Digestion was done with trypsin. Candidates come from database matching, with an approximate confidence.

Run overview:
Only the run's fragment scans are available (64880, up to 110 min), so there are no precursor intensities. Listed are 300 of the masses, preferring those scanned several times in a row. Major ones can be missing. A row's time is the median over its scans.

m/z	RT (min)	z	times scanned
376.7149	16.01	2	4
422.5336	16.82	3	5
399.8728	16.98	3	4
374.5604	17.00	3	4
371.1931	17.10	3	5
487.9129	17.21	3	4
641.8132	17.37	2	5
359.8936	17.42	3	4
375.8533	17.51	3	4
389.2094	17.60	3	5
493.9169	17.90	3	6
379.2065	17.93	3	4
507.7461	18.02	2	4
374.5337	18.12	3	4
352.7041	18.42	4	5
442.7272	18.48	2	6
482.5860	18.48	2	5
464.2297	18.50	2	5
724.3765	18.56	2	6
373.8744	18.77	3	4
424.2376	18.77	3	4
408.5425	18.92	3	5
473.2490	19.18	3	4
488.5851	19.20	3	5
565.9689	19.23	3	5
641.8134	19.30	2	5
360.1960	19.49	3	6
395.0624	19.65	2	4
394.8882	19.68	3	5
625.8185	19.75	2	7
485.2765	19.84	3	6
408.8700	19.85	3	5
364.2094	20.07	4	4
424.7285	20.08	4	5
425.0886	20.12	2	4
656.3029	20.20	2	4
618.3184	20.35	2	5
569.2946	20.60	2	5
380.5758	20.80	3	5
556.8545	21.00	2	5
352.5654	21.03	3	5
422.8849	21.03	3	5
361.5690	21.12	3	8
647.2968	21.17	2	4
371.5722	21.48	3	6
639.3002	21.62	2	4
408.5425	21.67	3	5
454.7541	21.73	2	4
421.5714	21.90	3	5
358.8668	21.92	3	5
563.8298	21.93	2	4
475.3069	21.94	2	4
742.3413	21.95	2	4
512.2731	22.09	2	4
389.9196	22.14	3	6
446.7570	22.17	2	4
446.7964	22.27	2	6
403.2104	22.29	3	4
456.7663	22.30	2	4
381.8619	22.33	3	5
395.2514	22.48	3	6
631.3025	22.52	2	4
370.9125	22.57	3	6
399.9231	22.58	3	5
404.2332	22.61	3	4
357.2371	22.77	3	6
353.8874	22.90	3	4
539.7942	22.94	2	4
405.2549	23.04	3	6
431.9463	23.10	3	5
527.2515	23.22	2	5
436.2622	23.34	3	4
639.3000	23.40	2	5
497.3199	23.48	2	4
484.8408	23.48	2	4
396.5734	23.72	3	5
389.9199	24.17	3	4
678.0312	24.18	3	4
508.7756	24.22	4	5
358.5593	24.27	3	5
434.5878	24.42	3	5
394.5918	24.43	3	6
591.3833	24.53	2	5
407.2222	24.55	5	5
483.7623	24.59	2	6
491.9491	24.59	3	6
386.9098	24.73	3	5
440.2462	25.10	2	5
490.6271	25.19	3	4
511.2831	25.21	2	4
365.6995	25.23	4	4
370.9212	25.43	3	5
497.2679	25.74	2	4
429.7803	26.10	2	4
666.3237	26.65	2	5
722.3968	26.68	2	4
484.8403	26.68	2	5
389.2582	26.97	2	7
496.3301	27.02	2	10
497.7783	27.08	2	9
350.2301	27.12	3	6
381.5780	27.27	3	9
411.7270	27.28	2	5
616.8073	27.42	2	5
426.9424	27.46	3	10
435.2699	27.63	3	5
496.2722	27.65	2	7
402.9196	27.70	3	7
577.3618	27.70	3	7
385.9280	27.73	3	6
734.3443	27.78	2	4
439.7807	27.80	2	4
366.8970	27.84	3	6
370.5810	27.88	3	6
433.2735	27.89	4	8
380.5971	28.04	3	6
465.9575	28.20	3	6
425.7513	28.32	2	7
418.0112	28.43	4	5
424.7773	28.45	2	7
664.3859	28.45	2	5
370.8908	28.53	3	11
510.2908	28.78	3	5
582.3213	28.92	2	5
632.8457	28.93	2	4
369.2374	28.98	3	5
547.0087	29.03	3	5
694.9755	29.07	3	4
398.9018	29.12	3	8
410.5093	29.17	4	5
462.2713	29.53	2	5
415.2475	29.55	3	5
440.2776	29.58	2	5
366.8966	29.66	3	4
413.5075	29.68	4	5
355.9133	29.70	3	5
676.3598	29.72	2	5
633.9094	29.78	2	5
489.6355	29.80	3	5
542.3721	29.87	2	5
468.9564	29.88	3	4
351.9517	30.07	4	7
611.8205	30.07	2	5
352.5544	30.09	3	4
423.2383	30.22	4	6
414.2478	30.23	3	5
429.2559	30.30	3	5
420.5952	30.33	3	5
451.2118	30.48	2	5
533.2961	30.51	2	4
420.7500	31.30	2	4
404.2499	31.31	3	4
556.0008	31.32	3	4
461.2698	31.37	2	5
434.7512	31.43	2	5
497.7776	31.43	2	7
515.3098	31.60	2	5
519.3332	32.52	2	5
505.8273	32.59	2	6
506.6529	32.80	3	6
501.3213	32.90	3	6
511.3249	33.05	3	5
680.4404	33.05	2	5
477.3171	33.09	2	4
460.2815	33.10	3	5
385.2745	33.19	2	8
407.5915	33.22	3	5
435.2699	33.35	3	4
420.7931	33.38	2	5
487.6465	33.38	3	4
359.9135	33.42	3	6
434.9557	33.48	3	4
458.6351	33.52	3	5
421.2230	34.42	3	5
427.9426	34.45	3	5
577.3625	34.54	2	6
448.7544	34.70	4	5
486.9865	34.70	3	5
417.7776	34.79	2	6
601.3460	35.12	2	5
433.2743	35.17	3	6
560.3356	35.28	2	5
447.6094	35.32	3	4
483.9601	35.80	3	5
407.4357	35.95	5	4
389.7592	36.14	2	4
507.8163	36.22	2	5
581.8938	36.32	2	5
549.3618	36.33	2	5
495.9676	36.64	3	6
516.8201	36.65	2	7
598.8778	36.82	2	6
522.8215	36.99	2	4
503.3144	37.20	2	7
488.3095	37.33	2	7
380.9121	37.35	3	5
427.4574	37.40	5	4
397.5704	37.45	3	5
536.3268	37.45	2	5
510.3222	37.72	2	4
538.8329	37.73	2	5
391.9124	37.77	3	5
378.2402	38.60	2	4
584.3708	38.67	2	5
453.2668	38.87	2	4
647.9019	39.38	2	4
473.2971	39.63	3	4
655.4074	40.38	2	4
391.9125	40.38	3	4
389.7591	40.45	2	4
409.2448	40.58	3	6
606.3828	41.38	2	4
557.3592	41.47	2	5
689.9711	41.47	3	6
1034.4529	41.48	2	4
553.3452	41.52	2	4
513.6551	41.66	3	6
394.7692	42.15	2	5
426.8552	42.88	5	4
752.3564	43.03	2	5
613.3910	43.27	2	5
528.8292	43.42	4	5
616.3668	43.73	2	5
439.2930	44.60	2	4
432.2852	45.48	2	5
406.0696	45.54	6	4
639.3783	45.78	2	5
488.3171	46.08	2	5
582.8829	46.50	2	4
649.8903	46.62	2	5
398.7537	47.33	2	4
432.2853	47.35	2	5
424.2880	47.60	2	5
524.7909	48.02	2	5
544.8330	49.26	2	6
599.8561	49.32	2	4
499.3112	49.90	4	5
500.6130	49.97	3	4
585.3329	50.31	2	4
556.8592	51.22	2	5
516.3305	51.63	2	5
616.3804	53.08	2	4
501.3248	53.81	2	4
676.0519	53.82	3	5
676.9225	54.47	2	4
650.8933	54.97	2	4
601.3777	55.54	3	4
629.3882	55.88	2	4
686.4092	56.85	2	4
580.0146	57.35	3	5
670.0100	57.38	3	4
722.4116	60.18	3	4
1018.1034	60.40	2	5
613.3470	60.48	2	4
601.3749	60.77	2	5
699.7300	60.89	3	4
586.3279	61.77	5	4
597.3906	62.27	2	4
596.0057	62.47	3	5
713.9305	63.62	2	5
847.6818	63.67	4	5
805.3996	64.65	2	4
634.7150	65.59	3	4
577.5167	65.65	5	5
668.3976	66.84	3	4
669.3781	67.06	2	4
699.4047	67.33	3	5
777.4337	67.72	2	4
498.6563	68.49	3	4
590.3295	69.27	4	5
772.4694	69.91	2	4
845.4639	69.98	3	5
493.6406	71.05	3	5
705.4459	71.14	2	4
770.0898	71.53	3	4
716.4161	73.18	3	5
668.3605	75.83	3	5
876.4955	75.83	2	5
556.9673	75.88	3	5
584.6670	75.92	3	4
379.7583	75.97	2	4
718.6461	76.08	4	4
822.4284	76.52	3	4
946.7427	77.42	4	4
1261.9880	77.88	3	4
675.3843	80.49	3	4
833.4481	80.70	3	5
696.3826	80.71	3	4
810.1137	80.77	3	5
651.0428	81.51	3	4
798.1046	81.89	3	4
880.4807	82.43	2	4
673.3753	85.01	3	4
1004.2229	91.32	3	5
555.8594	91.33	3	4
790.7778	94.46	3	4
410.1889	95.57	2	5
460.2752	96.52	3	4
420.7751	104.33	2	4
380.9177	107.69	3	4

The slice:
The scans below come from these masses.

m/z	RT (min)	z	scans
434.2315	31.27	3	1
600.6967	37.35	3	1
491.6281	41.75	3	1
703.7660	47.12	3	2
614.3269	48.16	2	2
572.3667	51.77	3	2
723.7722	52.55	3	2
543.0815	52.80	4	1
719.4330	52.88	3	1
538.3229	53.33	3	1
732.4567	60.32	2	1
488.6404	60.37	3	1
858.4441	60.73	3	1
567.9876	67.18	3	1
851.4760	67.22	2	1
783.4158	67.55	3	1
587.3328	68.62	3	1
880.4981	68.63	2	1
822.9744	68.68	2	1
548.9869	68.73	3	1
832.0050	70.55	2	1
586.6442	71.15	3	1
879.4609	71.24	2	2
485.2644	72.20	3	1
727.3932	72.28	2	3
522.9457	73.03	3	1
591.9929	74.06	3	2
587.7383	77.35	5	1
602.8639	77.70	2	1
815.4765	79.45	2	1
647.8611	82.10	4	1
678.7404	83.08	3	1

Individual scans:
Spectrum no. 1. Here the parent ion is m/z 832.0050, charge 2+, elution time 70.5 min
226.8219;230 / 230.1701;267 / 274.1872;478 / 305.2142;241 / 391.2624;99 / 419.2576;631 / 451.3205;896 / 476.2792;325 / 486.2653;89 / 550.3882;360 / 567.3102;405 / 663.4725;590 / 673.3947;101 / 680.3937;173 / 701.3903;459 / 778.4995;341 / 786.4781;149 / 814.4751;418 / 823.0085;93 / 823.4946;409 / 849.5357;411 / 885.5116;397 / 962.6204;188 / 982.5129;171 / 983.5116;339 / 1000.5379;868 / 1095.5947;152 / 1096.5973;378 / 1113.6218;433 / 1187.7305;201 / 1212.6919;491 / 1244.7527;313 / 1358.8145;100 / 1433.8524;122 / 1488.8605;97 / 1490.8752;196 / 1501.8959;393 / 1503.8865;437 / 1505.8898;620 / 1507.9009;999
Peaks accounted for: 451.3205 = y1, 1000.5379 = b7, 419.2576 = b1, 663.4725 = y3, 1212.6919 = b9, 701.3903 = b4, 1113.6218 = b8, 814.4751 = b5, 849.5357 = y5, 823.4946 = precursor-NH3++, 885.5116 = b6, 1096.5973 = b8-NH3, 550.3882 = y2, 778.4995 = y4, 983.5116 = b7-NH3, 476.2792 = b2, 1244.7527 = y9, 305.2142 = intact tag, 1187.7305 = y8, 962.6204 = y6, 786.4781 = a5, 673.3947 = a4, 391.2624 = a1
Possible peptides:
* (+304.21)-NGPQLADLVK(+304.21) (prob. 99%)
Looks chimeric with: (+304.21)-FDIPVYHPDVR (2+, m/z 831.45): 274.1872 = y2, 486.2653 = y4, 567.3102 = b2, 680.3937 = b3, 982.5129 = y8, 1095.5947 = y9

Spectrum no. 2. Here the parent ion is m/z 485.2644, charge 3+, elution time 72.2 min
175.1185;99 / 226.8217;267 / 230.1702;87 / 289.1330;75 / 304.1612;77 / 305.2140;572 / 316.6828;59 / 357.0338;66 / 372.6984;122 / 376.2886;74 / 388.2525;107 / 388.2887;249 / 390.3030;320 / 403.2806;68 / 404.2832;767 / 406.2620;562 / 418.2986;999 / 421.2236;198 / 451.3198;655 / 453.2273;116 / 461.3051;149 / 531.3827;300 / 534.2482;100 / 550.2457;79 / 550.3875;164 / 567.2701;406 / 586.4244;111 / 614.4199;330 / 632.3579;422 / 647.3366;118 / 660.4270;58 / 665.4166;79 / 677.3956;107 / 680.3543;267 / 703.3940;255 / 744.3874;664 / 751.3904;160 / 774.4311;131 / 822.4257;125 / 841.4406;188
Peaks accounted for: 305.2140 = intact tag, 406.2620 = b1, 632.3579 = b3, 567.2701 = y4, 680.3543 = y5, 703.3940 = b4, 751.3904 = y6, 774.4311 = b5, 822.4257 = y7, 453.2273 = y3, 175.1185 = y1, 550.2457 = y4-NH3, 289.1330 = y2-NH3
Possible peptides:
* (+304.21)-TPEAALNFMR (prob. 99%)
Looks chimeric with: (+304.21)-VPLPPLTEER (3+, m/z 485.62): 304.1612 = y2, 534.2482 = y4, 614.4199 = b3, 647.3366 = y5, 744.3874 = y6, 841.4406 = y7

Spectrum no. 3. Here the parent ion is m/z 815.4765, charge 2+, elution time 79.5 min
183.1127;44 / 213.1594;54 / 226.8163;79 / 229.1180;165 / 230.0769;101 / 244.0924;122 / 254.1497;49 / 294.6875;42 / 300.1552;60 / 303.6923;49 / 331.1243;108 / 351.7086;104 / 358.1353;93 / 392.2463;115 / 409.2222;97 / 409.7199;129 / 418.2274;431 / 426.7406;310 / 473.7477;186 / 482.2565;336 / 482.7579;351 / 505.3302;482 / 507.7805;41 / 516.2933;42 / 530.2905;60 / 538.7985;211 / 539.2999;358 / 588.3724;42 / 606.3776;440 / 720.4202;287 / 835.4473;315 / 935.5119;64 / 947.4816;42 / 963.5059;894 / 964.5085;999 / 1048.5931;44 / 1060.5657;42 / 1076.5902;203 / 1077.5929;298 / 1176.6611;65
Peaks accounted for: -
Possible peptides: no confident match

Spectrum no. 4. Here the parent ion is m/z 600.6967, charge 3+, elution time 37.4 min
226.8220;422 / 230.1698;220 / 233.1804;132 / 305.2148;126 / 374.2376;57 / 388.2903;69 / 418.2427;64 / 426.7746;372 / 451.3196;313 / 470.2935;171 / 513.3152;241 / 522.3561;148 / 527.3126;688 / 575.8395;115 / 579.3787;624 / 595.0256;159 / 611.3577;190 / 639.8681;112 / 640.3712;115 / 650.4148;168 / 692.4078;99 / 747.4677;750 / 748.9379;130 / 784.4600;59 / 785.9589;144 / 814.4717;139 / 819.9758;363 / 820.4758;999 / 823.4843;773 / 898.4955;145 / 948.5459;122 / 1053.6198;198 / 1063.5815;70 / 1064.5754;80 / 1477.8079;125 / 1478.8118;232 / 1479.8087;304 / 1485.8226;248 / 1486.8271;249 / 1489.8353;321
Peaks accounted for: 747.4677 = y5, 527.3126 = b4++, 579.3787 = y3, 426.7746 = b2++, 451.3196 = y1, 1053.6198 = b4, 611.3577 = b6++, 470.2935 = b3++, 650.4148 = y4, 595.0256 = precursor-NH3+++, 522.3561 = y2, 305.2148 = intact tag, 948.5459 = y7, 575.8395 = b5++, 640.3712 = b7++ isotope, 639.8681 = b7++, 374.2376 = y5++
Possible peptides:
* (+304.21)-K(+304.21)DSNPAGAK(+304.21) (prob. 99%)

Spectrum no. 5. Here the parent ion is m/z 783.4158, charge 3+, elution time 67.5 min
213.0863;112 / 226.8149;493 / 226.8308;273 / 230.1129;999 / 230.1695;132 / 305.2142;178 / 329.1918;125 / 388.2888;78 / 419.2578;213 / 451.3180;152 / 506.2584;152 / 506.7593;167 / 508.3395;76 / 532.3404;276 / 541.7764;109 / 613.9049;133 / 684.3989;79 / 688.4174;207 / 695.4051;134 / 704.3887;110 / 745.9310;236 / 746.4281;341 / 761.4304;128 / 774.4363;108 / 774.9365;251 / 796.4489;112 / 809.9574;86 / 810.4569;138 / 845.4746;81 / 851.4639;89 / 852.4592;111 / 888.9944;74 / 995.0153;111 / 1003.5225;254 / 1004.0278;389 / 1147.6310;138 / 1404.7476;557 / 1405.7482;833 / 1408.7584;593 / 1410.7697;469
Peaks accounted for: 230.1129 = y2, 1004.0278 = b12++ isotope, 746.4281 = b7++ isotope, 532.3404 = b2, 1003.5225 = b12++, 745.9310 = b7++, 419.2578 = b1, 688.4174 = b6++, 305.2142 = intact tag, 810.4569 = b8++ isotope, 695.4051 = b3, 213.0863 = y2-NH3, 796.4489 = b4, 995.0153 = b12-NH3++, 809.9574 = b8++, 845.4746 = b9++, 888.9944 = b10++
Possible peptides:
* (+304.21)-NLYTFK(+304.21)N(+0.98)QASNDLPN (prob. 95%)
* (+304.21)-NLYTFK(+304.21)NQ(+0.98)ASNDLPN (prob. 5%)
Same sequence; the site is what is uncertain.

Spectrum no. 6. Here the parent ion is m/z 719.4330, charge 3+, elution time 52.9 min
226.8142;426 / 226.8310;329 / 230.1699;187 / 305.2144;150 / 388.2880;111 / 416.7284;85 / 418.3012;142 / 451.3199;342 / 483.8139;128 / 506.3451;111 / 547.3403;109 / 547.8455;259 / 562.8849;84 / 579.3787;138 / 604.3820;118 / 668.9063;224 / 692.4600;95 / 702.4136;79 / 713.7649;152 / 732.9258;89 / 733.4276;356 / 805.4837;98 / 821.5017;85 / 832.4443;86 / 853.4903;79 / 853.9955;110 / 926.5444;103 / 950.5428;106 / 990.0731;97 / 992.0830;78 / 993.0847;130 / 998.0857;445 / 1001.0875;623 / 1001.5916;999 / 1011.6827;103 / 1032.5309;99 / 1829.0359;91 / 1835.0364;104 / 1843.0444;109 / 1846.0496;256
Peaks accounted for: 451.3199 = y1, 713.7649 = precursor-NH3+++, 305.2144 = intact tag, 418.3012 = b1, 506.3451 = y4++, 853.9955 = b11++ isotope, 547.3403 = b2, 1011.6827 = y4, 1032.5309 = b7, 805.4837 = y10++, 832.4443 = b5, 562.8849 = y5++, 853.4903 = b11++
Possible peptides:
* (+304.21)-LEGNNAELGAK(+304.21)K(+304.21) (prob. 99%)

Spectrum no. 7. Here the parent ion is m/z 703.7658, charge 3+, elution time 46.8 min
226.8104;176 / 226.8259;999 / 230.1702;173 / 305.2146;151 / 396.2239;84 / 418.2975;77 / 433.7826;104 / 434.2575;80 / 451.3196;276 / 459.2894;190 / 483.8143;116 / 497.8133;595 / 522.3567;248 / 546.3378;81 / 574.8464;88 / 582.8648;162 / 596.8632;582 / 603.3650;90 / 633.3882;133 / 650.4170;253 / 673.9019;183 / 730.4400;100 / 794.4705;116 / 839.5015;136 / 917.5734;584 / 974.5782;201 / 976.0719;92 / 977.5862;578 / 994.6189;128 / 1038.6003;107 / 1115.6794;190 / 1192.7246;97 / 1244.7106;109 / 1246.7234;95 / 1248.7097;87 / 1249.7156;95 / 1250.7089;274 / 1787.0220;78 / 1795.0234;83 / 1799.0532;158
Peaks accounted for: 497.8133 = b3++, 917.5734 = y6, 596.8632 = b5++, 977.5862 = b3-NH3, 451.3196 = y1, 650.4170 = y3, 522.3567 = y2, 459.2894 = y6++, 1115.6794 = y8, 673.9019 = b7++, 305.2146 = intact tag, 633.3882 = y3-NH3, 994.6189 = b3, 794.4705 = b9++, 433.7826 = b2++, 730.4400 = b8++, 1192.7246 = b5, 396.2239 = internal PGIQ, 546.3378 = b4++, 434.2575 = b1
Possible peptides:
* (+304.21)-Q(+0.98)K(+304.21)QPTPGIQAK(+304.21) (prob. 99%)

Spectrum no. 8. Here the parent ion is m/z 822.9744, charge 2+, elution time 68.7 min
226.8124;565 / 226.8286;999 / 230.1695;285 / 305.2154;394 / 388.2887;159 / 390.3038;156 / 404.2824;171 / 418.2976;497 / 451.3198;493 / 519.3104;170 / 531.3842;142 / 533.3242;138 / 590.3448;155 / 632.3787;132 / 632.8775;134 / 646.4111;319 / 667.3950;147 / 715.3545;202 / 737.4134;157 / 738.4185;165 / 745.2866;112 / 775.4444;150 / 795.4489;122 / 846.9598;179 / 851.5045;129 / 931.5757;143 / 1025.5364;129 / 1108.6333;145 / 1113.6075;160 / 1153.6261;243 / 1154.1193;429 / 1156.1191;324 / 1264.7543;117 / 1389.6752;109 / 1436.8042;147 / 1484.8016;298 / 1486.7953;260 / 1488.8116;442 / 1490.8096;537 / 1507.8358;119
Peaks accounted for: 451.3198 = y1, 305.2154 = intact tag, 404.2824 = b1, 519.3104 = b2, 737.4134 = b4, 590.3448 = b3, 667.3950 = y3, 1108.6333 = y7-H2O, 795.4489 = y4
Possible peptides:
* (+304.21)-VDAFIQSEK(+304.21) (prob. 99%)

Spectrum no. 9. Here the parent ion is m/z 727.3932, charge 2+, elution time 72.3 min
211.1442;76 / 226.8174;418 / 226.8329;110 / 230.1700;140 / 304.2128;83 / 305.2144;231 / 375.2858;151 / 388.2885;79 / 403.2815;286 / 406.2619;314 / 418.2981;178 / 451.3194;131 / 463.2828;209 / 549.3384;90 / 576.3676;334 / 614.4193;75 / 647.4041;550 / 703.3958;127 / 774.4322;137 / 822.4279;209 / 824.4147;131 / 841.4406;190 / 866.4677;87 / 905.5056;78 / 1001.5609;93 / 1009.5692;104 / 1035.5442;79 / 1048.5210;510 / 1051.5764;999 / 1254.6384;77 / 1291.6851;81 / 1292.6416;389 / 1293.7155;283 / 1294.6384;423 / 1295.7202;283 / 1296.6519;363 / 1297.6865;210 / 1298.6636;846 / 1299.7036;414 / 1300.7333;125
Same neutral mass as scan 2, in a different charge state and at about the same time. Shared peaks include that scan's b1, b4, b5 and y7.
Peaks accounted for: 1048.5210 = y9, 406.2619 = b1, 305.2144 = intact tag, 822.4279 = y7, 774.4322 = b5, 703.3958 = b4, 1001.5609 = b7
Possible peptides:
* (+304.21)-TPEAALNFMR (prob. 90%)

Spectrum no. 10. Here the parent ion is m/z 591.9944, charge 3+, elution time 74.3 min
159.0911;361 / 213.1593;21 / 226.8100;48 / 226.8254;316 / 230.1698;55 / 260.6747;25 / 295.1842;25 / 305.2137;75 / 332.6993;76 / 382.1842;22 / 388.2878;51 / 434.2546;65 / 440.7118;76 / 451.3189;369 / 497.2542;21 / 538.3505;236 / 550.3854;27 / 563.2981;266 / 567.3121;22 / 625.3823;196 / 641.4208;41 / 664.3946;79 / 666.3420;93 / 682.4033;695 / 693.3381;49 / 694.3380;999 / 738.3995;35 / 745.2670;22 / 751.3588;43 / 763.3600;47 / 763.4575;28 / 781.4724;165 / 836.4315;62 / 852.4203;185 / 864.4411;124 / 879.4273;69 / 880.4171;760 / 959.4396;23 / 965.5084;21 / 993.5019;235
Peaks accounted for: 694.3380 = b3, 880.4171 = b4, 682.4033 = y4, 451.3189 = y1, 159.0911 = Imm-W, 563.2981 = b2, 538.3505 = y2, 993.5019 = b5, 625.3823 = y3, 852.4203 = a4, 781.4724 = y5, 666.3420 = a3, 664.3946 = y4-H2O, 332.6993 = y4-H2O++, 305.2137 = intact tag, 434.2546 = b1, 763.4575 = y5-H2O, 260.6747 = y2-H2O++, 965.5084 = a5, 213.1593 = internal LV
Possible peptides:
* (+304.21)-EEMWLVGSSK(+304.21) (prob. 99%)

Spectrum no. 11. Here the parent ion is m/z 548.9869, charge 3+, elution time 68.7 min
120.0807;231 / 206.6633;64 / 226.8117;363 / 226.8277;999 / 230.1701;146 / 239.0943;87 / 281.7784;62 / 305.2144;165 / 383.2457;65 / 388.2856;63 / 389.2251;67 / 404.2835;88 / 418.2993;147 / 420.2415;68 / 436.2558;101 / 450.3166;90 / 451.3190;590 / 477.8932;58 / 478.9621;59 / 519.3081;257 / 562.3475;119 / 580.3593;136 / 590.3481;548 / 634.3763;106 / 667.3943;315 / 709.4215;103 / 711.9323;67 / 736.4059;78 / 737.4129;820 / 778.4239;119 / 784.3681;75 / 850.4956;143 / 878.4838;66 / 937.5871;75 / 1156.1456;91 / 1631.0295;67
The same neutral mass as scan 8, at another charge and at about the same time. Recurring here: that scan's b1, b2, b3, b4, y1 and y3.
Peaks accounted for: 737.4129 = b4, 451.3190 = y1, 590.3481 = b3, 667.3943 = y3, 519.3081 = b2, 120.0807 = Imm-F, 305.2144 = intact tag, 850.4956 = b5, 580.3593 = y2, 778.4239 = y4-NH3, 562.3475 = a3, 709.4215 = a4, 404.2835 = b1, 389.2251 = y4-H2O++
Possible peptides:
* (+304.21)-VDAFIQSEK(+304.21) (prob. 99%)

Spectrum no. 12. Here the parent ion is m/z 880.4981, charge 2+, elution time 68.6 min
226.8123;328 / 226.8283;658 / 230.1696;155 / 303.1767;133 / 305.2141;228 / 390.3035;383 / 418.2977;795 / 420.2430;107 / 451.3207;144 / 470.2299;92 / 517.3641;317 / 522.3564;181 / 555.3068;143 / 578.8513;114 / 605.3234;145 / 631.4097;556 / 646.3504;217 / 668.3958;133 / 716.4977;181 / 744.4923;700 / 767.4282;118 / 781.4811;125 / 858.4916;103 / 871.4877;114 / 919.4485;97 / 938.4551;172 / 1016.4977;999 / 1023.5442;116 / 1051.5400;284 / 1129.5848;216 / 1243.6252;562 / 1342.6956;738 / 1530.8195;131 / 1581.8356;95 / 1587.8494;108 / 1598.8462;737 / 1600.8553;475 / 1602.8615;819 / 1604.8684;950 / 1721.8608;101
Peaks accounted for: 1016.4977 = y9, 418.2977 = b1, 1342.6956 = y12, 744.4923 = b4, 1243.6252 = y11, 631.4097 = b3, 390.3035 = a1, 517.3641 = b2, 305.2141 = intact tag, 646.3504 = y5, 1129.5848 = y10, 716.4977 = a4, 303.1767 = y2, 871.4877 = precursor-H2O++, 919.4485 = y8
Possible peptides:
* (+304.21)-IVNLPGSEITQ(+0.98)QR (prob. 90%)

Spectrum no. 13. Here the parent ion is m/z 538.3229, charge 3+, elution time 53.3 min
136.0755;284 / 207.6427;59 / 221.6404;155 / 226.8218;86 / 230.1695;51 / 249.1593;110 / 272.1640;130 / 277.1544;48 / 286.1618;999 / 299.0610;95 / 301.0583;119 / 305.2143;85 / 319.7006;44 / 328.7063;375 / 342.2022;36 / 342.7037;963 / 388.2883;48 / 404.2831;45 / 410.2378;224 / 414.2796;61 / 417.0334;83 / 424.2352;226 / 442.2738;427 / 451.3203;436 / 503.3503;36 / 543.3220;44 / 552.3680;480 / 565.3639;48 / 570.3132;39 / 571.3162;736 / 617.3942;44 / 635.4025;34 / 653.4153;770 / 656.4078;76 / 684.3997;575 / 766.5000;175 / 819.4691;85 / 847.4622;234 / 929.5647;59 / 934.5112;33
Peaks accounted for: 286.1618 = b2++, 342.7037 = b3++, 653.4153 = y3, 571.3162 = b2, 684.3997 = b3, 552.3680 = y2, 451.3203 = y1, 442.2738 = b1, 136.0755 = Imm-Y, 847.4622 = b4, 424.2352 = b4++, 766.5000 = y4, 221.6404 = b1++, 305.2143 = intact tag, 819.4691 = a4, 656.4078 = a3, 414.2796 = a1, 929.5647 = y5, 277.1544 = b2-H2O++, 543.3220 = a2, 635.4025 = y3-H2O
Possible peptides:
* (+304.21)-HELYITTK(+304.21) (prob. 99%)

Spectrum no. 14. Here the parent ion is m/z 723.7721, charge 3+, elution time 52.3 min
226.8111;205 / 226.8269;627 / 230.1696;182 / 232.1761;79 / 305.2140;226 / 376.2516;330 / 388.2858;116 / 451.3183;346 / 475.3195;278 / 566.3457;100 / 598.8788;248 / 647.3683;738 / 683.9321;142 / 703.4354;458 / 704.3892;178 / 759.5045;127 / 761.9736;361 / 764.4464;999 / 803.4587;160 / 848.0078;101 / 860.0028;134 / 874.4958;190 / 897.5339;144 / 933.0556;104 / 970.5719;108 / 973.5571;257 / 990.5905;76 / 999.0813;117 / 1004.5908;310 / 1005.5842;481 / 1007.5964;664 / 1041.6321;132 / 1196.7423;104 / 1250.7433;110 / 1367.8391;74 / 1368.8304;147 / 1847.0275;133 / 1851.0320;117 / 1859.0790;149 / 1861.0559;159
Peaks accounted for: 764.4464 = y4, 647.3683 = b4, 703.4354 = b9++, 761.9736 = y9++, 451.3183 = y1, 376.2516 = b1, 475.3195 = b2, 973.5571 = b8, 598.8788 = y5++, 305.2140 = intact tag, 874.4958 = b7, 704.3892 = b5, 803.4587 = b6, 897.5339 = y12++, 683.9321 = y7++, 860.0028 = b12++, 1196.7423 = y5, 848.0078 = y11++, 566.3457 = y2
Possible peptides:
* (+304.21)-AVGDGVAVK(+304.21)PTDK(+304.21) (prob. 99%)

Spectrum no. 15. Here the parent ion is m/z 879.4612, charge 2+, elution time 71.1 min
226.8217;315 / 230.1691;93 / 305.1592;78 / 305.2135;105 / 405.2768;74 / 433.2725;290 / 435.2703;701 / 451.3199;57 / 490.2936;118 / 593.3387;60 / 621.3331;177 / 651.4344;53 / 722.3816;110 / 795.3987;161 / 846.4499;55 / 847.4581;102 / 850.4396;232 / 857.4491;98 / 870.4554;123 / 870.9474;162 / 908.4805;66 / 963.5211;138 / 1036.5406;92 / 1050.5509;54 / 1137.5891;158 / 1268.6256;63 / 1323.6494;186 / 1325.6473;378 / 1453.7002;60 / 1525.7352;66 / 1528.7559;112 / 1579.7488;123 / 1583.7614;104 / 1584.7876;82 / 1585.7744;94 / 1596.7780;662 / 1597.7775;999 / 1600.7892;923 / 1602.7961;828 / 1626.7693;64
Peaks accounted for: 435.2703 = y3, 1325.6473 = y12, 433.2725 = b1, 850.4396 = b5, 1323.6494 = b10, 621.3331 = b3, 870.9474 = precursor-NH3++, 795.3987 = y7, 1137.5891 = y10, 963.5211 = b6, 870.4554 = precursor-H2O++, 490.2936 = b2, 722.3816 = b4, 305.2135 = intact tag, 1036.5406 = y9, 305.1592 = y2-NH3, 405.2768 = a1, 908.4805 = y8, 1268.6256 = y11, 593.3387 = a3, 1050.5509 = b7
Possible peptides:
* (+304.21)-QGMTQISTGDLFR (prob. 99%)

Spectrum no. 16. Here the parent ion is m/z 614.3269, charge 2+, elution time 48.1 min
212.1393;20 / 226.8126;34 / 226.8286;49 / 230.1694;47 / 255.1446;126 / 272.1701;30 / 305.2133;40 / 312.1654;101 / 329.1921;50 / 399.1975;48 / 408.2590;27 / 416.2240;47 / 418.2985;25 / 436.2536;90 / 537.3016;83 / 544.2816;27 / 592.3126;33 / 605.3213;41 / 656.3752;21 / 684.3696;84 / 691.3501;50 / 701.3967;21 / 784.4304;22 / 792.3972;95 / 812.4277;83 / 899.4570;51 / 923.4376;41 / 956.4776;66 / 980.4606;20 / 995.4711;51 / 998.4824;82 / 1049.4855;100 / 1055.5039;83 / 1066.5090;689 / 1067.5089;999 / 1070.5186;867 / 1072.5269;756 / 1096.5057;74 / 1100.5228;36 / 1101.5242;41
Peaks accounted for: 255.1446 = y2-NH3, 312.1654 = y3-NH3, 792.3972 = y7, 436.2536 = b1, 684.3696 = b3, 537.3016 = b2, 812.4277 = b4, 956.4776 = b6, 899.4570 = b5, 691.3501 = y6, 329.1921 = y3, 399.1975 = y4-NH3, 416.2240 = y4, 605.3213 = precursor-H2O++, 305.2133 = intact tag, 272.1701 = y2, 408.2590 = a1, 544.2816 = y5, 784.4304 = a4, 656.3752 = a3
Possible peptides:
* (+304.21)-MTFQSGPR (prob. 99%)

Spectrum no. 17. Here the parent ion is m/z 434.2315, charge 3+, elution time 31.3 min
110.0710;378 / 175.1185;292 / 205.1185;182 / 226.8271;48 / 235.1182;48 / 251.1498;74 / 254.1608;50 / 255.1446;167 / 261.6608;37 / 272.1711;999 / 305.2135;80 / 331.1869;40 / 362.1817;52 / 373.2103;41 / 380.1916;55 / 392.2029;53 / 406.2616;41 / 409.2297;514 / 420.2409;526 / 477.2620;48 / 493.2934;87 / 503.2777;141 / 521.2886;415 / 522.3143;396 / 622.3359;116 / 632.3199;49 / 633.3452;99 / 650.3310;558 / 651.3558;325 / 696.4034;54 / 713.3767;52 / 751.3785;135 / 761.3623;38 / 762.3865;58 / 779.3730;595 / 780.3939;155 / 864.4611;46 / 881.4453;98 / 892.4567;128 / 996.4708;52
Peaks accounted for: 272.1711 = y2, 779.3730 = b4, 650.3310 = b3, 420.2409 = b1, 409.2297 = y3, 521.2886 = b2, 522.3143 = y4, 110.0710 = Imm-H, 651.3558 = y5, 175.1185 = y1, 205.1185 = y3++, 255.1446 = y2-NH3, 780.3939 = y6, 503.2777 = b2-H2O, 751.3785 = a4, 892.4567 = b5, 622.3359 = a3, 633.3452 = y5-H2O, 881.4453 = y7, 493.2934 = a2, 305.2135 = intact tag, 251.1498 = internal LH, 762.3865 = y6-H2O, 380.1916 = internal ELH, 392.2029 = y3-NH3, 362.1817 = internal ELH-H2O, 254.1608 = y2-H2O, 632.3199 = b3-H2O, 235.1182 = internal HP, 864.4611 = a5, 761.3623 = b4-H2O, 261.6608 = y4++
Possible peptides:
* (+304.21)-DTEELHPR (prob. 99%)

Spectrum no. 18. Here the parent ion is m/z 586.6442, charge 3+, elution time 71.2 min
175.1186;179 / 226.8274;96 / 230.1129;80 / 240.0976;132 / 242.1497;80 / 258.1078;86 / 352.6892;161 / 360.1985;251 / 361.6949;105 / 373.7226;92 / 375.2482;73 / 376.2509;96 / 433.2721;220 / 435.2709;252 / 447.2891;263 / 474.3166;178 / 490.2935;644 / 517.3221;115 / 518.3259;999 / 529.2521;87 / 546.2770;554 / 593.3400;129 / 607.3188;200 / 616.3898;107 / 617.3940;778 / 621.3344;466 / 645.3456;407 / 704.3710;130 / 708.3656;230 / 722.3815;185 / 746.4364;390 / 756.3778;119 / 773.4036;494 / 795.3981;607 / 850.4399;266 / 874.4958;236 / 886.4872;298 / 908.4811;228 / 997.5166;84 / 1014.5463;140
Same neutral mass as scan 15, at another charge and at about the same time. Shared peaks include scan 15's b1, b2, b3, b4, b5, y3, y7 and y8.
Peaks accounted for: 490.2935 = b2, 795.3981 = y7, 621.3344 = b3, 850.4399 = b5, 435.2709 = y3, 708.3656 = y6, 908.4811 = y8, 433.2721 = b1, 607.3188 = y5, 722.3815 = b4, 175.1186 = y1, 704.3710 = b4-H2O, 593.3400 = a3
Possible peptides:
* (+304.21)-QGMTQISTGDLFR (prob. 99%)
Looks chimeric with: (+304.21)-AAAVEQLQVWGQR (3+, m/z 587.33): 360.1985 = y3, 447.2891 = b2, 518.3259 = b3, 546.2770 = y4, 617.3940 = b4, 645.3456 = y5, 746.4364 = b5, 773.4036 = y6, 874.4958 = b6, 886.4872 = y7, 1014.5463 = y8

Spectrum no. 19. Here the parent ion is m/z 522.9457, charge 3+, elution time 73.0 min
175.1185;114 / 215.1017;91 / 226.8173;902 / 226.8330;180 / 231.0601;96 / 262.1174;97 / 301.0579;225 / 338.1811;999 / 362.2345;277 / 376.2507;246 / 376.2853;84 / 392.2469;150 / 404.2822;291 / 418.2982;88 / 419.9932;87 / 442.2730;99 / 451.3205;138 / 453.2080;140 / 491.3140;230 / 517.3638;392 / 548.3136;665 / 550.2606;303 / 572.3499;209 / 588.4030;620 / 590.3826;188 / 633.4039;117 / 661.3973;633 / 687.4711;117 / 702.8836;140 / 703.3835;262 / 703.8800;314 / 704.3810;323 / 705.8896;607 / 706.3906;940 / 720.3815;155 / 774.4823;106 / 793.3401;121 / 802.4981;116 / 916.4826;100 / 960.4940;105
Peaks accounted for: 338.1811 = y2, 548.3136 = b2, 661.3973 = b3, 550.2606 = y4, 362.2345 = b1, 453.2080 = y3, 793.3401 = y6, 633.4039 = a3, 175.1185 = y1, 774.4823 = b4
Possible peptides:
* (+304.21)-GWLLNEPN(+0.98)YR (prob. 99%)

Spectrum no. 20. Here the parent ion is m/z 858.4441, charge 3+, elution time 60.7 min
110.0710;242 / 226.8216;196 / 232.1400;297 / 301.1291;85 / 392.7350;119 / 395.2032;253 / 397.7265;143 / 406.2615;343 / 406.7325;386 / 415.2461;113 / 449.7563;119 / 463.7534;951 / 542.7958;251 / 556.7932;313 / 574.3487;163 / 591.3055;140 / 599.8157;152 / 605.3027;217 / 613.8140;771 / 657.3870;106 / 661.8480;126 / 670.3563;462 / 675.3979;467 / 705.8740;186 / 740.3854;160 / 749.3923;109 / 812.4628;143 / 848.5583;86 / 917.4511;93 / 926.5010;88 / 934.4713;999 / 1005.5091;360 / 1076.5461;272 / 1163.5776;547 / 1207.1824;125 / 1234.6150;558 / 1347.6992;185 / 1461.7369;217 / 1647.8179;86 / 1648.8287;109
Peaks accounted for: 934.4713 = y9, 463.7534 = b6++, 613.8140 = b8++, 1234.6150 = y13, 1163.5776 = y12, 675.3979 = b4, 670.3563 = b9++, 406.7325 = b5++, 1005.5091 = y10, 406.2615 = b1, 556.7932 = b7++, 1076.5461 = y11, 110.0710 = Imm-H, 1461.7369 = y15, 605.3027 = b8-NH3++, 705.8740 = b10++, 1347.6992 = y14, 574.3487 = b3, 740.3854 = b11-H2O++, 397.7265 = b5-H2O++, 812.4628 = b5, 661.8480 = b9-NH3++, 1648.8287 = y16 isotope, 749.3923 = b11++, 657.3870 = b4-H2O, 917.4511 = y9-NH3, 926.5010 = b6, 1647.8179 = y16, 301.1291 = internal NW
Possible peptides:
* (+304.21)-TPATHNWNLASAAPGAYNVSAR (prob. 99%)

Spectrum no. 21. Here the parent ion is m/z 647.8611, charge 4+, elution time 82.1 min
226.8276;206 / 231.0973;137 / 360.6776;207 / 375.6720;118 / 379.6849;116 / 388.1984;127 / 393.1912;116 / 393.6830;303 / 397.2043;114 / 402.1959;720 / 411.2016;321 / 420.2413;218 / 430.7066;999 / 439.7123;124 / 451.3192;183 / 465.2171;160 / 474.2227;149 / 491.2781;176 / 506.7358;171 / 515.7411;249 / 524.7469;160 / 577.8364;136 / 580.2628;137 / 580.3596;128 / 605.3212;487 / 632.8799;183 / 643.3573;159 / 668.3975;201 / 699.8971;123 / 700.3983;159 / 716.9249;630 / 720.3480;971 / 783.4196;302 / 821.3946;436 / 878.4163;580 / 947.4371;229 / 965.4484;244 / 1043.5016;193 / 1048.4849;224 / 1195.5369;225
Peaks accounted for: 716.9249 = y11++, 783.4196 = b4, 668.3975 = b3, 1043.5016 = b6, 451.3192 = y1, 632.8799 = y9++, 643.3573 = precursor-H2O++++
Possible peptides:
* (+304.21)-YLSDMELPAGSAISELRK(+304.21) (prob. 90%)

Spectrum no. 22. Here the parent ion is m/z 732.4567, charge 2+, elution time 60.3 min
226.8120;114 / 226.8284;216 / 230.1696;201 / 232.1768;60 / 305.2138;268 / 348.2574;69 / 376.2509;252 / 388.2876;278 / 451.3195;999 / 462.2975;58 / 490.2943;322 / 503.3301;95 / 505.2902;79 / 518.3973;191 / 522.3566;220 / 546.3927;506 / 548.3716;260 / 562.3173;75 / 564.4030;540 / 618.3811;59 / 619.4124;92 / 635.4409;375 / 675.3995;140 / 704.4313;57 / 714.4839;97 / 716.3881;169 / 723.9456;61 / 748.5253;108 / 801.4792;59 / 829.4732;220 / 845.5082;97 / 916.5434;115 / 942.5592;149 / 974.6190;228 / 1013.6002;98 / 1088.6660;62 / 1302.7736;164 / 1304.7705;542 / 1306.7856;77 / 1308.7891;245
Peaks accounted for: 451.3195 = y1, 635.4409 = y3, 490.2943 = b2, 305.2138 = intact tag, 376.2509 = b1, 974.6190 = y6, 522.3566 = y2, 829.4732 = b5, 716.3881 = b4, 942.5592 = b6, 748.5253 = y4, 1013.6002 = b7, 348.2574 = a1, 1088.6660 = y7, 723.9456 = precursor-NH3++, 801.4792 = a5, 462.2975 = a2
Possible peptides:
* (+304.21)-ANPELLAK(+304.21) (prob. 99%)

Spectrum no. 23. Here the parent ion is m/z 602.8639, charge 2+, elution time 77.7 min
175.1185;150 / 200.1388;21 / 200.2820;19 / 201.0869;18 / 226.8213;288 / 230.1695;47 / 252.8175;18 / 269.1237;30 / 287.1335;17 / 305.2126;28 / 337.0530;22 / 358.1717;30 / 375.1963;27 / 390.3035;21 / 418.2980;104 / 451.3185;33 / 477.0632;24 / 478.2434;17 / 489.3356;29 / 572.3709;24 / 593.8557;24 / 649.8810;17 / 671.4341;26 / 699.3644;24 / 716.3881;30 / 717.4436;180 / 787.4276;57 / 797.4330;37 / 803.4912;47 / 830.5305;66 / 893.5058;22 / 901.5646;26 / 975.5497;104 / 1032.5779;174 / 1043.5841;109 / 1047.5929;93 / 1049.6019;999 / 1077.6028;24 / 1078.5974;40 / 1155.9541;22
Peaks accounted for: 717.4436 = b4, 175.1185 = y1, 418.2980 = b1, 830.5305 = b5, 787.4276 = y7, 358.1717 = y3-NH3, 716.3881 = y6, 489.3356 = b2, 305.2126 = intact tag, 375.1963 = y3, 901.5646 = b6, 593.8557 = precursor-H2O++, 699.3644 = y6-NH3, 390.3035 = a1, 287.1335 = y2-NH3
Possible peptides:
* (+304.21)-LADLLAER (prob. 99%)

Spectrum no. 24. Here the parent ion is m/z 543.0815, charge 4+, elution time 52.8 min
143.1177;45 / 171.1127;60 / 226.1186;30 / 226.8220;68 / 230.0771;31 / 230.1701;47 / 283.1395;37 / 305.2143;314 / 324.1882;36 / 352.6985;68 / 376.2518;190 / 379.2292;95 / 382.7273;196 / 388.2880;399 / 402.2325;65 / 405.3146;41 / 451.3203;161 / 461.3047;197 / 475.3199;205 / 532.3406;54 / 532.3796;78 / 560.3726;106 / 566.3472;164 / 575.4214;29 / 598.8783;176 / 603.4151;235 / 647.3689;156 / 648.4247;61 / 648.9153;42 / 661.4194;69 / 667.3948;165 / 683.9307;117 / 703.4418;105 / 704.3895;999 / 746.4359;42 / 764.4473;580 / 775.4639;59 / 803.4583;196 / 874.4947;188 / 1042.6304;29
Same neutral mass as scan 14, at another charge. Recurring here: that scan's b6, b7, b9++, y1, y2, y4, y5++ and y7++.
Peaks accounted for: 704.3895 = b5, 764.4473 = y4, 305.2143 = intact tag, 603.4151 = internal AVK(+304.21), 475.3199 = b2, 803.4583 = b6, 382.7273 = y4++, 376.2518 = b1, 874.4947 = b7, 598.8783 = y5++, 667.3948 = y3, 566.3472 = y2, 451.3203 = y1, 647.3689 = b4, 683.9307 = y7++, 703.4418 = b9++, 532.3796 = internal VK(+304.21), 171.1127 = internal VA, 775.4639 = a6, 532.3406 = b3, 143.1177 = internal VA-CO, 746.4359 = y4-H2O, 230.0771 = internal GDG
Possible peptides:
* (+304.21)-AVGDGVAVK(+304.21)PTDK(+304.21) (prob. 99%)

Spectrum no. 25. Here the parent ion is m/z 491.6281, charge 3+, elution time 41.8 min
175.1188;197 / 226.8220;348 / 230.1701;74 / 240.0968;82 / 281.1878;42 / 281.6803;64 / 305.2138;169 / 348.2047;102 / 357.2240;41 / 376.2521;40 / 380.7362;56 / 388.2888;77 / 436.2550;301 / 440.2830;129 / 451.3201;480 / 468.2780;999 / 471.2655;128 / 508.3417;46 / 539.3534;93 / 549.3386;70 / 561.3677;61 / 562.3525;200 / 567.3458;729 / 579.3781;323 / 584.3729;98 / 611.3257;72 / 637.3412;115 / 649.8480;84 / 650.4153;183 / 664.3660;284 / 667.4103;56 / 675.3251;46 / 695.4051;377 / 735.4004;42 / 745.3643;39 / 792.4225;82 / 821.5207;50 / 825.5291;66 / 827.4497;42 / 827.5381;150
Peaks accounted for: 468.2780 = b1, 567.3458 = b2, 451.3201 = y1, 695.4051 = b3, 579.3781 = y2, 562.3525 = y2-NH3, 650.4153 = y3, 305.2138 = intact tag, 440.2830 = a1, 539.3534 = a2, 549.3386 = b2-H2O, 281.6803 = y2-NH3++, 561.3677 = y2-H2O, 667.4103 = a3
Possible peptides:
* (+304.21)-YVQQAQK(+304.21) (prob. 99%)

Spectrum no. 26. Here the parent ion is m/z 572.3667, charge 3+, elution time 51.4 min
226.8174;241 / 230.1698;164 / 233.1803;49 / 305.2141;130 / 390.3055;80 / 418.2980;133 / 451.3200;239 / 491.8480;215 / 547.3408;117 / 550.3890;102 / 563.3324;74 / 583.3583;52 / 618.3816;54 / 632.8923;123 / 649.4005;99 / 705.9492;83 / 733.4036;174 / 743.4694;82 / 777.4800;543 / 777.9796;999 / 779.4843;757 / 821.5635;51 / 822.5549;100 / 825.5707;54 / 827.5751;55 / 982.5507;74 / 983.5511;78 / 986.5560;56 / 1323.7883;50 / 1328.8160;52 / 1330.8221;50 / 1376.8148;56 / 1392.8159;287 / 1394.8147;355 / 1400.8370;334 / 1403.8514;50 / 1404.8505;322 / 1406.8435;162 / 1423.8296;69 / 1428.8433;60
Peaks accounted for: 451.3200 = y1, 491.8480 = y3++, 733.4036 = b4, 418.2980 = b1, 305.2141 = intact tag, 632.8923 = b6++, 547.3408 = b2, 550.3890 = y2, 649.4005 = y6++, 390.3055 = a1, 618.3816 = b3, 583.3583 = b5++
Possible peptides:
* (+304.21)-IEADK(+304.21)VK(+304.21) (prob. 99%)

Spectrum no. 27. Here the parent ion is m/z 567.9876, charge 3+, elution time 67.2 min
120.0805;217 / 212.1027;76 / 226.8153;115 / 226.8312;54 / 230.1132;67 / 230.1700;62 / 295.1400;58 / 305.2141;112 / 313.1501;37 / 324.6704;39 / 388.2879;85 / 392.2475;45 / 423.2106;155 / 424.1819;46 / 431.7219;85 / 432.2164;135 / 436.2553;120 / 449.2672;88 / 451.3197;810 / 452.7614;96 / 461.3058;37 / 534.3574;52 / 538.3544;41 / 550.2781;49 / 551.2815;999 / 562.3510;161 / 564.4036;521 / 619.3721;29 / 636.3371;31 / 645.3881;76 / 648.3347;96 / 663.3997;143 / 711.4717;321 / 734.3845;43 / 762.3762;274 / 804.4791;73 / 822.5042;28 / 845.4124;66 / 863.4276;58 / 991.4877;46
Peaks accounted for: 551.2815 = b2, 451.3197 = y1, 564.4036 = y2, 711.4717 = y3, 762.3762 = b4, 120.0805 = Imm-F, 436.2553 = b1, 305.2141 = intact tag, 648.3347 = b3, 212.1027 = internal PN, 230.1132 = internal TQ, 845.4124 = b5-H2O, 295.1400 = internal PNT-H2O, 863.4276 = b5, 991.4877 = b6, 734.3845 = a4, 313.1501 = internal PNT, 822.5042 = y4-NH3
Possible peptides:
* (+304.21)-MDPNTQFLK(+304.21) (prob. 99%)

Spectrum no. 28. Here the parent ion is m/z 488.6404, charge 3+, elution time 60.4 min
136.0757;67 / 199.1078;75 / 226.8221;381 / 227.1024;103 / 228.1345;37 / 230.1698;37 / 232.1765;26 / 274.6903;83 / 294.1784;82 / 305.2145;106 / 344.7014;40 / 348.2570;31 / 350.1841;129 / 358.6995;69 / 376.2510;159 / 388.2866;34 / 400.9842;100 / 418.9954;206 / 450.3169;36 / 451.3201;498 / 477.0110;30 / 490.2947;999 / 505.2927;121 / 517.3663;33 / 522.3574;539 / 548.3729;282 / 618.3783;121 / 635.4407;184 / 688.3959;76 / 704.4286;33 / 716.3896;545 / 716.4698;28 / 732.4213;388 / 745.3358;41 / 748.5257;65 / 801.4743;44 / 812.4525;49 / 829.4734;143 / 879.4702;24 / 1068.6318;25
Same neutral mass as scan 22, at another charge and at about the same time. The peaks in common include that scan's b1, b2, b4, b5, y1, y2, y3 and y4.
Peaks accounted for: 490.2947 = b2, 716.3896 = b4, 522.3574 = y2, 451.3201 = y1, 635.4407 = y3, 376.2510 = b1, 829.4734 = b5, 305.2145 = intact tag, 227.1024 = internal PE, 688.3959 = a4, 199.1078 = internal PE-CO, 748.5257 = y4, 812.4525 = b5-NH3, 801.4743 = a5, 348.2570 = a1
Possible peptides:
* (+304.21)-ANPELLAK(+304.21) (prob. 99%)

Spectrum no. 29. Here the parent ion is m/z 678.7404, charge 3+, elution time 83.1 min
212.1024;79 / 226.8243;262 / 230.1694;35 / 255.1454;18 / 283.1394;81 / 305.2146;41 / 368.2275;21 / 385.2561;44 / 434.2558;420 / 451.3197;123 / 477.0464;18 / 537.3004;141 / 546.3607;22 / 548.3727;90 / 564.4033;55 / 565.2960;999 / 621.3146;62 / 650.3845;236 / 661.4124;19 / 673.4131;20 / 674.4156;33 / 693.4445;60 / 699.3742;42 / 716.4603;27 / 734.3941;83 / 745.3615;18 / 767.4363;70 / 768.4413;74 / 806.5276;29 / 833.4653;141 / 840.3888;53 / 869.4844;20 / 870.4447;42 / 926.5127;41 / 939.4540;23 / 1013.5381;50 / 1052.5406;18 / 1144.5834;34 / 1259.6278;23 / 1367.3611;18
Peaks accounted for: 833.4653 = b6, 451.3197 = y1, 734.3941 = b5, 621.3146 = b4, 693.4445 = y3, 564.4033 = y2, 305.2146 = intact tag, 806.5276 = y4
Possible peptides:
* (+304.21)-GGSDLVPGQLIELK(+304.21) (prob. 95%)

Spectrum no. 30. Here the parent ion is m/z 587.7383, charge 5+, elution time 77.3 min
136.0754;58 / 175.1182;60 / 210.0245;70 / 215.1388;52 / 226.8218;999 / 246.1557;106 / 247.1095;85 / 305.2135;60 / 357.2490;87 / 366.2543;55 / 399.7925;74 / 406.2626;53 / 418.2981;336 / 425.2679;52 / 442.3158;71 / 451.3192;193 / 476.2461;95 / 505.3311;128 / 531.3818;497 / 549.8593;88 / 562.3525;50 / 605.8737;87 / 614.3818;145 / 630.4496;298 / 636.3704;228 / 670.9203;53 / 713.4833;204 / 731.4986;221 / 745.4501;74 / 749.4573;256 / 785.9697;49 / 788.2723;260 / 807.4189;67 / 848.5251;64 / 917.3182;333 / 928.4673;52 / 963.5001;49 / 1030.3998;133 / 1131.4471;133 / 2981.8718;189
Peaks accounted for: 749.4573 = b4, 636.3704 = b3, 451.3192 = y1, 614.3818 = y5++, 505.3311 = b2, 549.8593 = y4++, 605.8737 = y5-NH3++, 442.3158 = y2++, 848.5251 = b5, 305.2135 = intact tag, 670.9203 = y6++, 406.2626 = b1, 785.9697 = y8++
Possible peptides:
* (+304.21)-TVMIVVSDSQETIENTK(+304.21)K(+304.21) (prob. 99%)

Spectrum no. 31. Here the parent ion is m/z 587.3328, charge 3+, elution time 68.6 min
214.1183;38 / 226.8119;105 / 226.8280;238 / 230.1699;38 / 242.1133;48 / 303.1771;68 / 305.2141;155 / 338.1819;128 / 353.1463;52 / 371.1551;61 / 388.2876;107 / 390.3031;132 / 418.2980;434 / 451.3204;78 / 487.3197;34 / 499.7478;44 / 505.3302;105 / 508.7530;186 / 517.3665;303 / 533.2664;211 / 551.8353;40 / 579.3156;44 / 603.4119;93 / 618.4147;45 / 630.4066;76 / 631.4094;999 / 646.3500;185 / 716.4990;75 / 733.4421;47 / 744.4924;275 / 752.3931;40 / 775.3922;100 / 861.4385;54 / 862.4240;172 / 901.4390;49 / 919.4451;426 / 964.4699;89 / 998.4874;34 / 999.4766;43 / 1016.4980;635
The same neutral mass as scan 12, at another charge and at about the same time. Recurring here: scan 12's b1, b2, b3, b4, y2, y5, y8 and y9.
Peaks accounted for: 631.4094 = b3, 1016.4980 = y9, 418.2980 = b1, 919.4451 = y8, 517.3665 = b2, 744.4924 = b4, 533.2664 = y4, 508.7530 = y9++, 646.3500 = y5, 862.4240 = y7, 305.2141 = intact tag, 390.3031 = a1, 775.3922 = y6, 603.4119 = a3, 716.4990 = a4, 303.1771 = y2, 371.1551 = internal PGSE, 901.4390 = y8-H2O, 242.1133 = internal PGS, 499.7478 = y9-H2O++, 999.4766 = y9-NH3, 214.1183 = internal VN, 998.4874 = y9-H2O
Possible peptides:
* (+304.21)-IVNLPGSEITQ(+0.98)QR (prob. 90%)
* (+304.21)-IVNLPGSEITQQ(+0.98)R (prob. 10%)
Same sequence; the site is what is uncertain.

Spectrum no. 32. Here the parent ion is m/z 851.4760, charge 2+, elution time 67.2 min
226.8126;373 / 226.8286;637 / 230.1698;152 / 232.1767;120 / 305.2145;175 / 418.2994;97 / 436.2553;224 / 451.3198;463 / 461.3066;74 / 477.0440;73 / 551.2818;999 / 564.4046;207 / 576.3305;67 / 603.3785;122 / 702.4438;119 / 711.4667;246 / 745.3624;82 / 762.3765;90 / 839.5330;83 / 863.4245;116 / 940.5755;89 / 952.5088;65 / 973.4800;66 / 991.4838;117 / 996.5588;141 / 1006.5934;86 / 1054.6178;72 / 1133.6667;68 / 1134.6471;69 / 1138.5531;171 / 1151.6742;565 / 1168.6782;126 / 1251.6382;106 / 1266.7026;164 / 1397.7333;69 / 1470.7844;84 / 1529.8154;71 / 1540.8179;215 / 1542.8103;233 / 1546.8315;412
Same neutral mass as scan 27, in a different charge state and at about the same time. Shared peaks include scan 27's b1, b2, b4, b5, b6, y1, y2 and y3.
Peaks accounted for: 551.2818 = b2, 1151.6742 = y7, 451.3198 = y1, 711.4667 = y3, 436.2553 = b1, 564.4046 = y2, 305.2145 = intact tag, 1138.5531 = b7, 1266.7026 = y8, 991.4838 = b6, 863.4245 = b5, 1251.6382 = b8, 762.3765 = b4, 940.5755 = y5, 839.5330 = y4, 1054.6178 = y6, 1134.6471 = y7-NH3, 1133.6667 = y7-H2O, 973.4800 = b6-H2O
Possible peptides:
* (+304.21)-MDPNTQFLK(+304.21) (prob. 99%)

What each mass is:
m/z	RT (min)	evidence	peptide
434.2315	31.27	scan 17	(+304.21)-DTEELHPR
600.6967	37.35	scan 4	(+304.21)-K(+304.21)DSNPAGAK(+304.21)
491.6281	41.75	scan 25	(+304.21)-YVQQAQK(+304.21)
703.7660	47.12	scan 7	(+304.21)-Q(+0.98)K(+304.21)QPTPGIQAK(+304.21)
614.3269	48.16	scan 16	(+304.21)-MTFQSGPR
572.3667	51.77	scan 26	(+304.21)-IEADK(+304.21)VK(+304.21)
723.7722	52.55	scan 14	(+304.21)-AVGDGVAVK(+304.21)PTDK(+304.21)
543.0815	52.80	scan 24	(+304.21)-AVGDGVAVK(+304.21)PTDK(+304.21)
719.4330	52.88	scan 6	(+304.21)-LEGNNAELGAK(+304.21)K(+304.21)
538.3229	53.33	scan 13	(+304.21)-HELYITTK(+304.21)
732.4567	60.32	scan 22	(+304.21)-ANPELLAK(+304.21)
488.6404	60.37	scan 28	(+304.21)-ANPELLAK(+304.21)
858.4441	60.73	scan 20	(+304.21)-TPATHNWNLASAAPGAYNVSAR
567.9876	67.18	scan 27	(+304.21)-MDPNTQFLK(+304.21)
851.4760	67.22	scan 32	(+304.21)-MDPNTQFLK(+304.21)
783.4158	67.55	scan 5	(+304.21)-NLYTFK(+304.21)N(+0.98)QASNDLPN (site uncertain)
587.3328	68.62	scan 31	(+304.21)-IVNLPGSEITQ(+0.98)QR (site uncertain)
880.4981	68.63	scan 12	(+304.21)-IVNLPGSEITQ(+0.98)QR
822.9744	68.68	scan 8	(+304.21)-VDAFIQSEK(+304.21)
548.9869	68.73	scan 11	(+304.21)-VDAFIQSEK(+304.21)
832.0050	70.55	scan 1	(+304.21)-NGPQLADLVK(+304.21)
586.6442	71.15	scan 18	(+304.21)-QGMTQISTGDLFR
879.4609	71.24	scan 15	(+304.21)-QGMTQISTGDLFR
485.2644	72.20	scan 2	(+304.21)-TPEAALNFMR
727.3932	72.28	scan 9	(+304.21)-TPEAALNFMR
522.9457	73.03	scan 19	(+304.21)-GWLLNEPN(+0.98)YR
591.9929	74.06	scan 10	(+304.21)-EEMWLVGSSK(+304.21)
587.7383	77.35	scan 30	(+304.21)-TVMIVVSDSQETIENTK(+304.21)K(+304.21)
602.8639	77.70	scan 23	(+304.21)-LADLLAER
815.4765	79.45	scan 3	unknown
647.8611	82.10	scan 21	(+304.21)-YLSDMELPAGSAISELRK(+304.21)
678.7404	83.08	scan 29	(+304.21)-GGSDLVPGQLIELK(+304.21)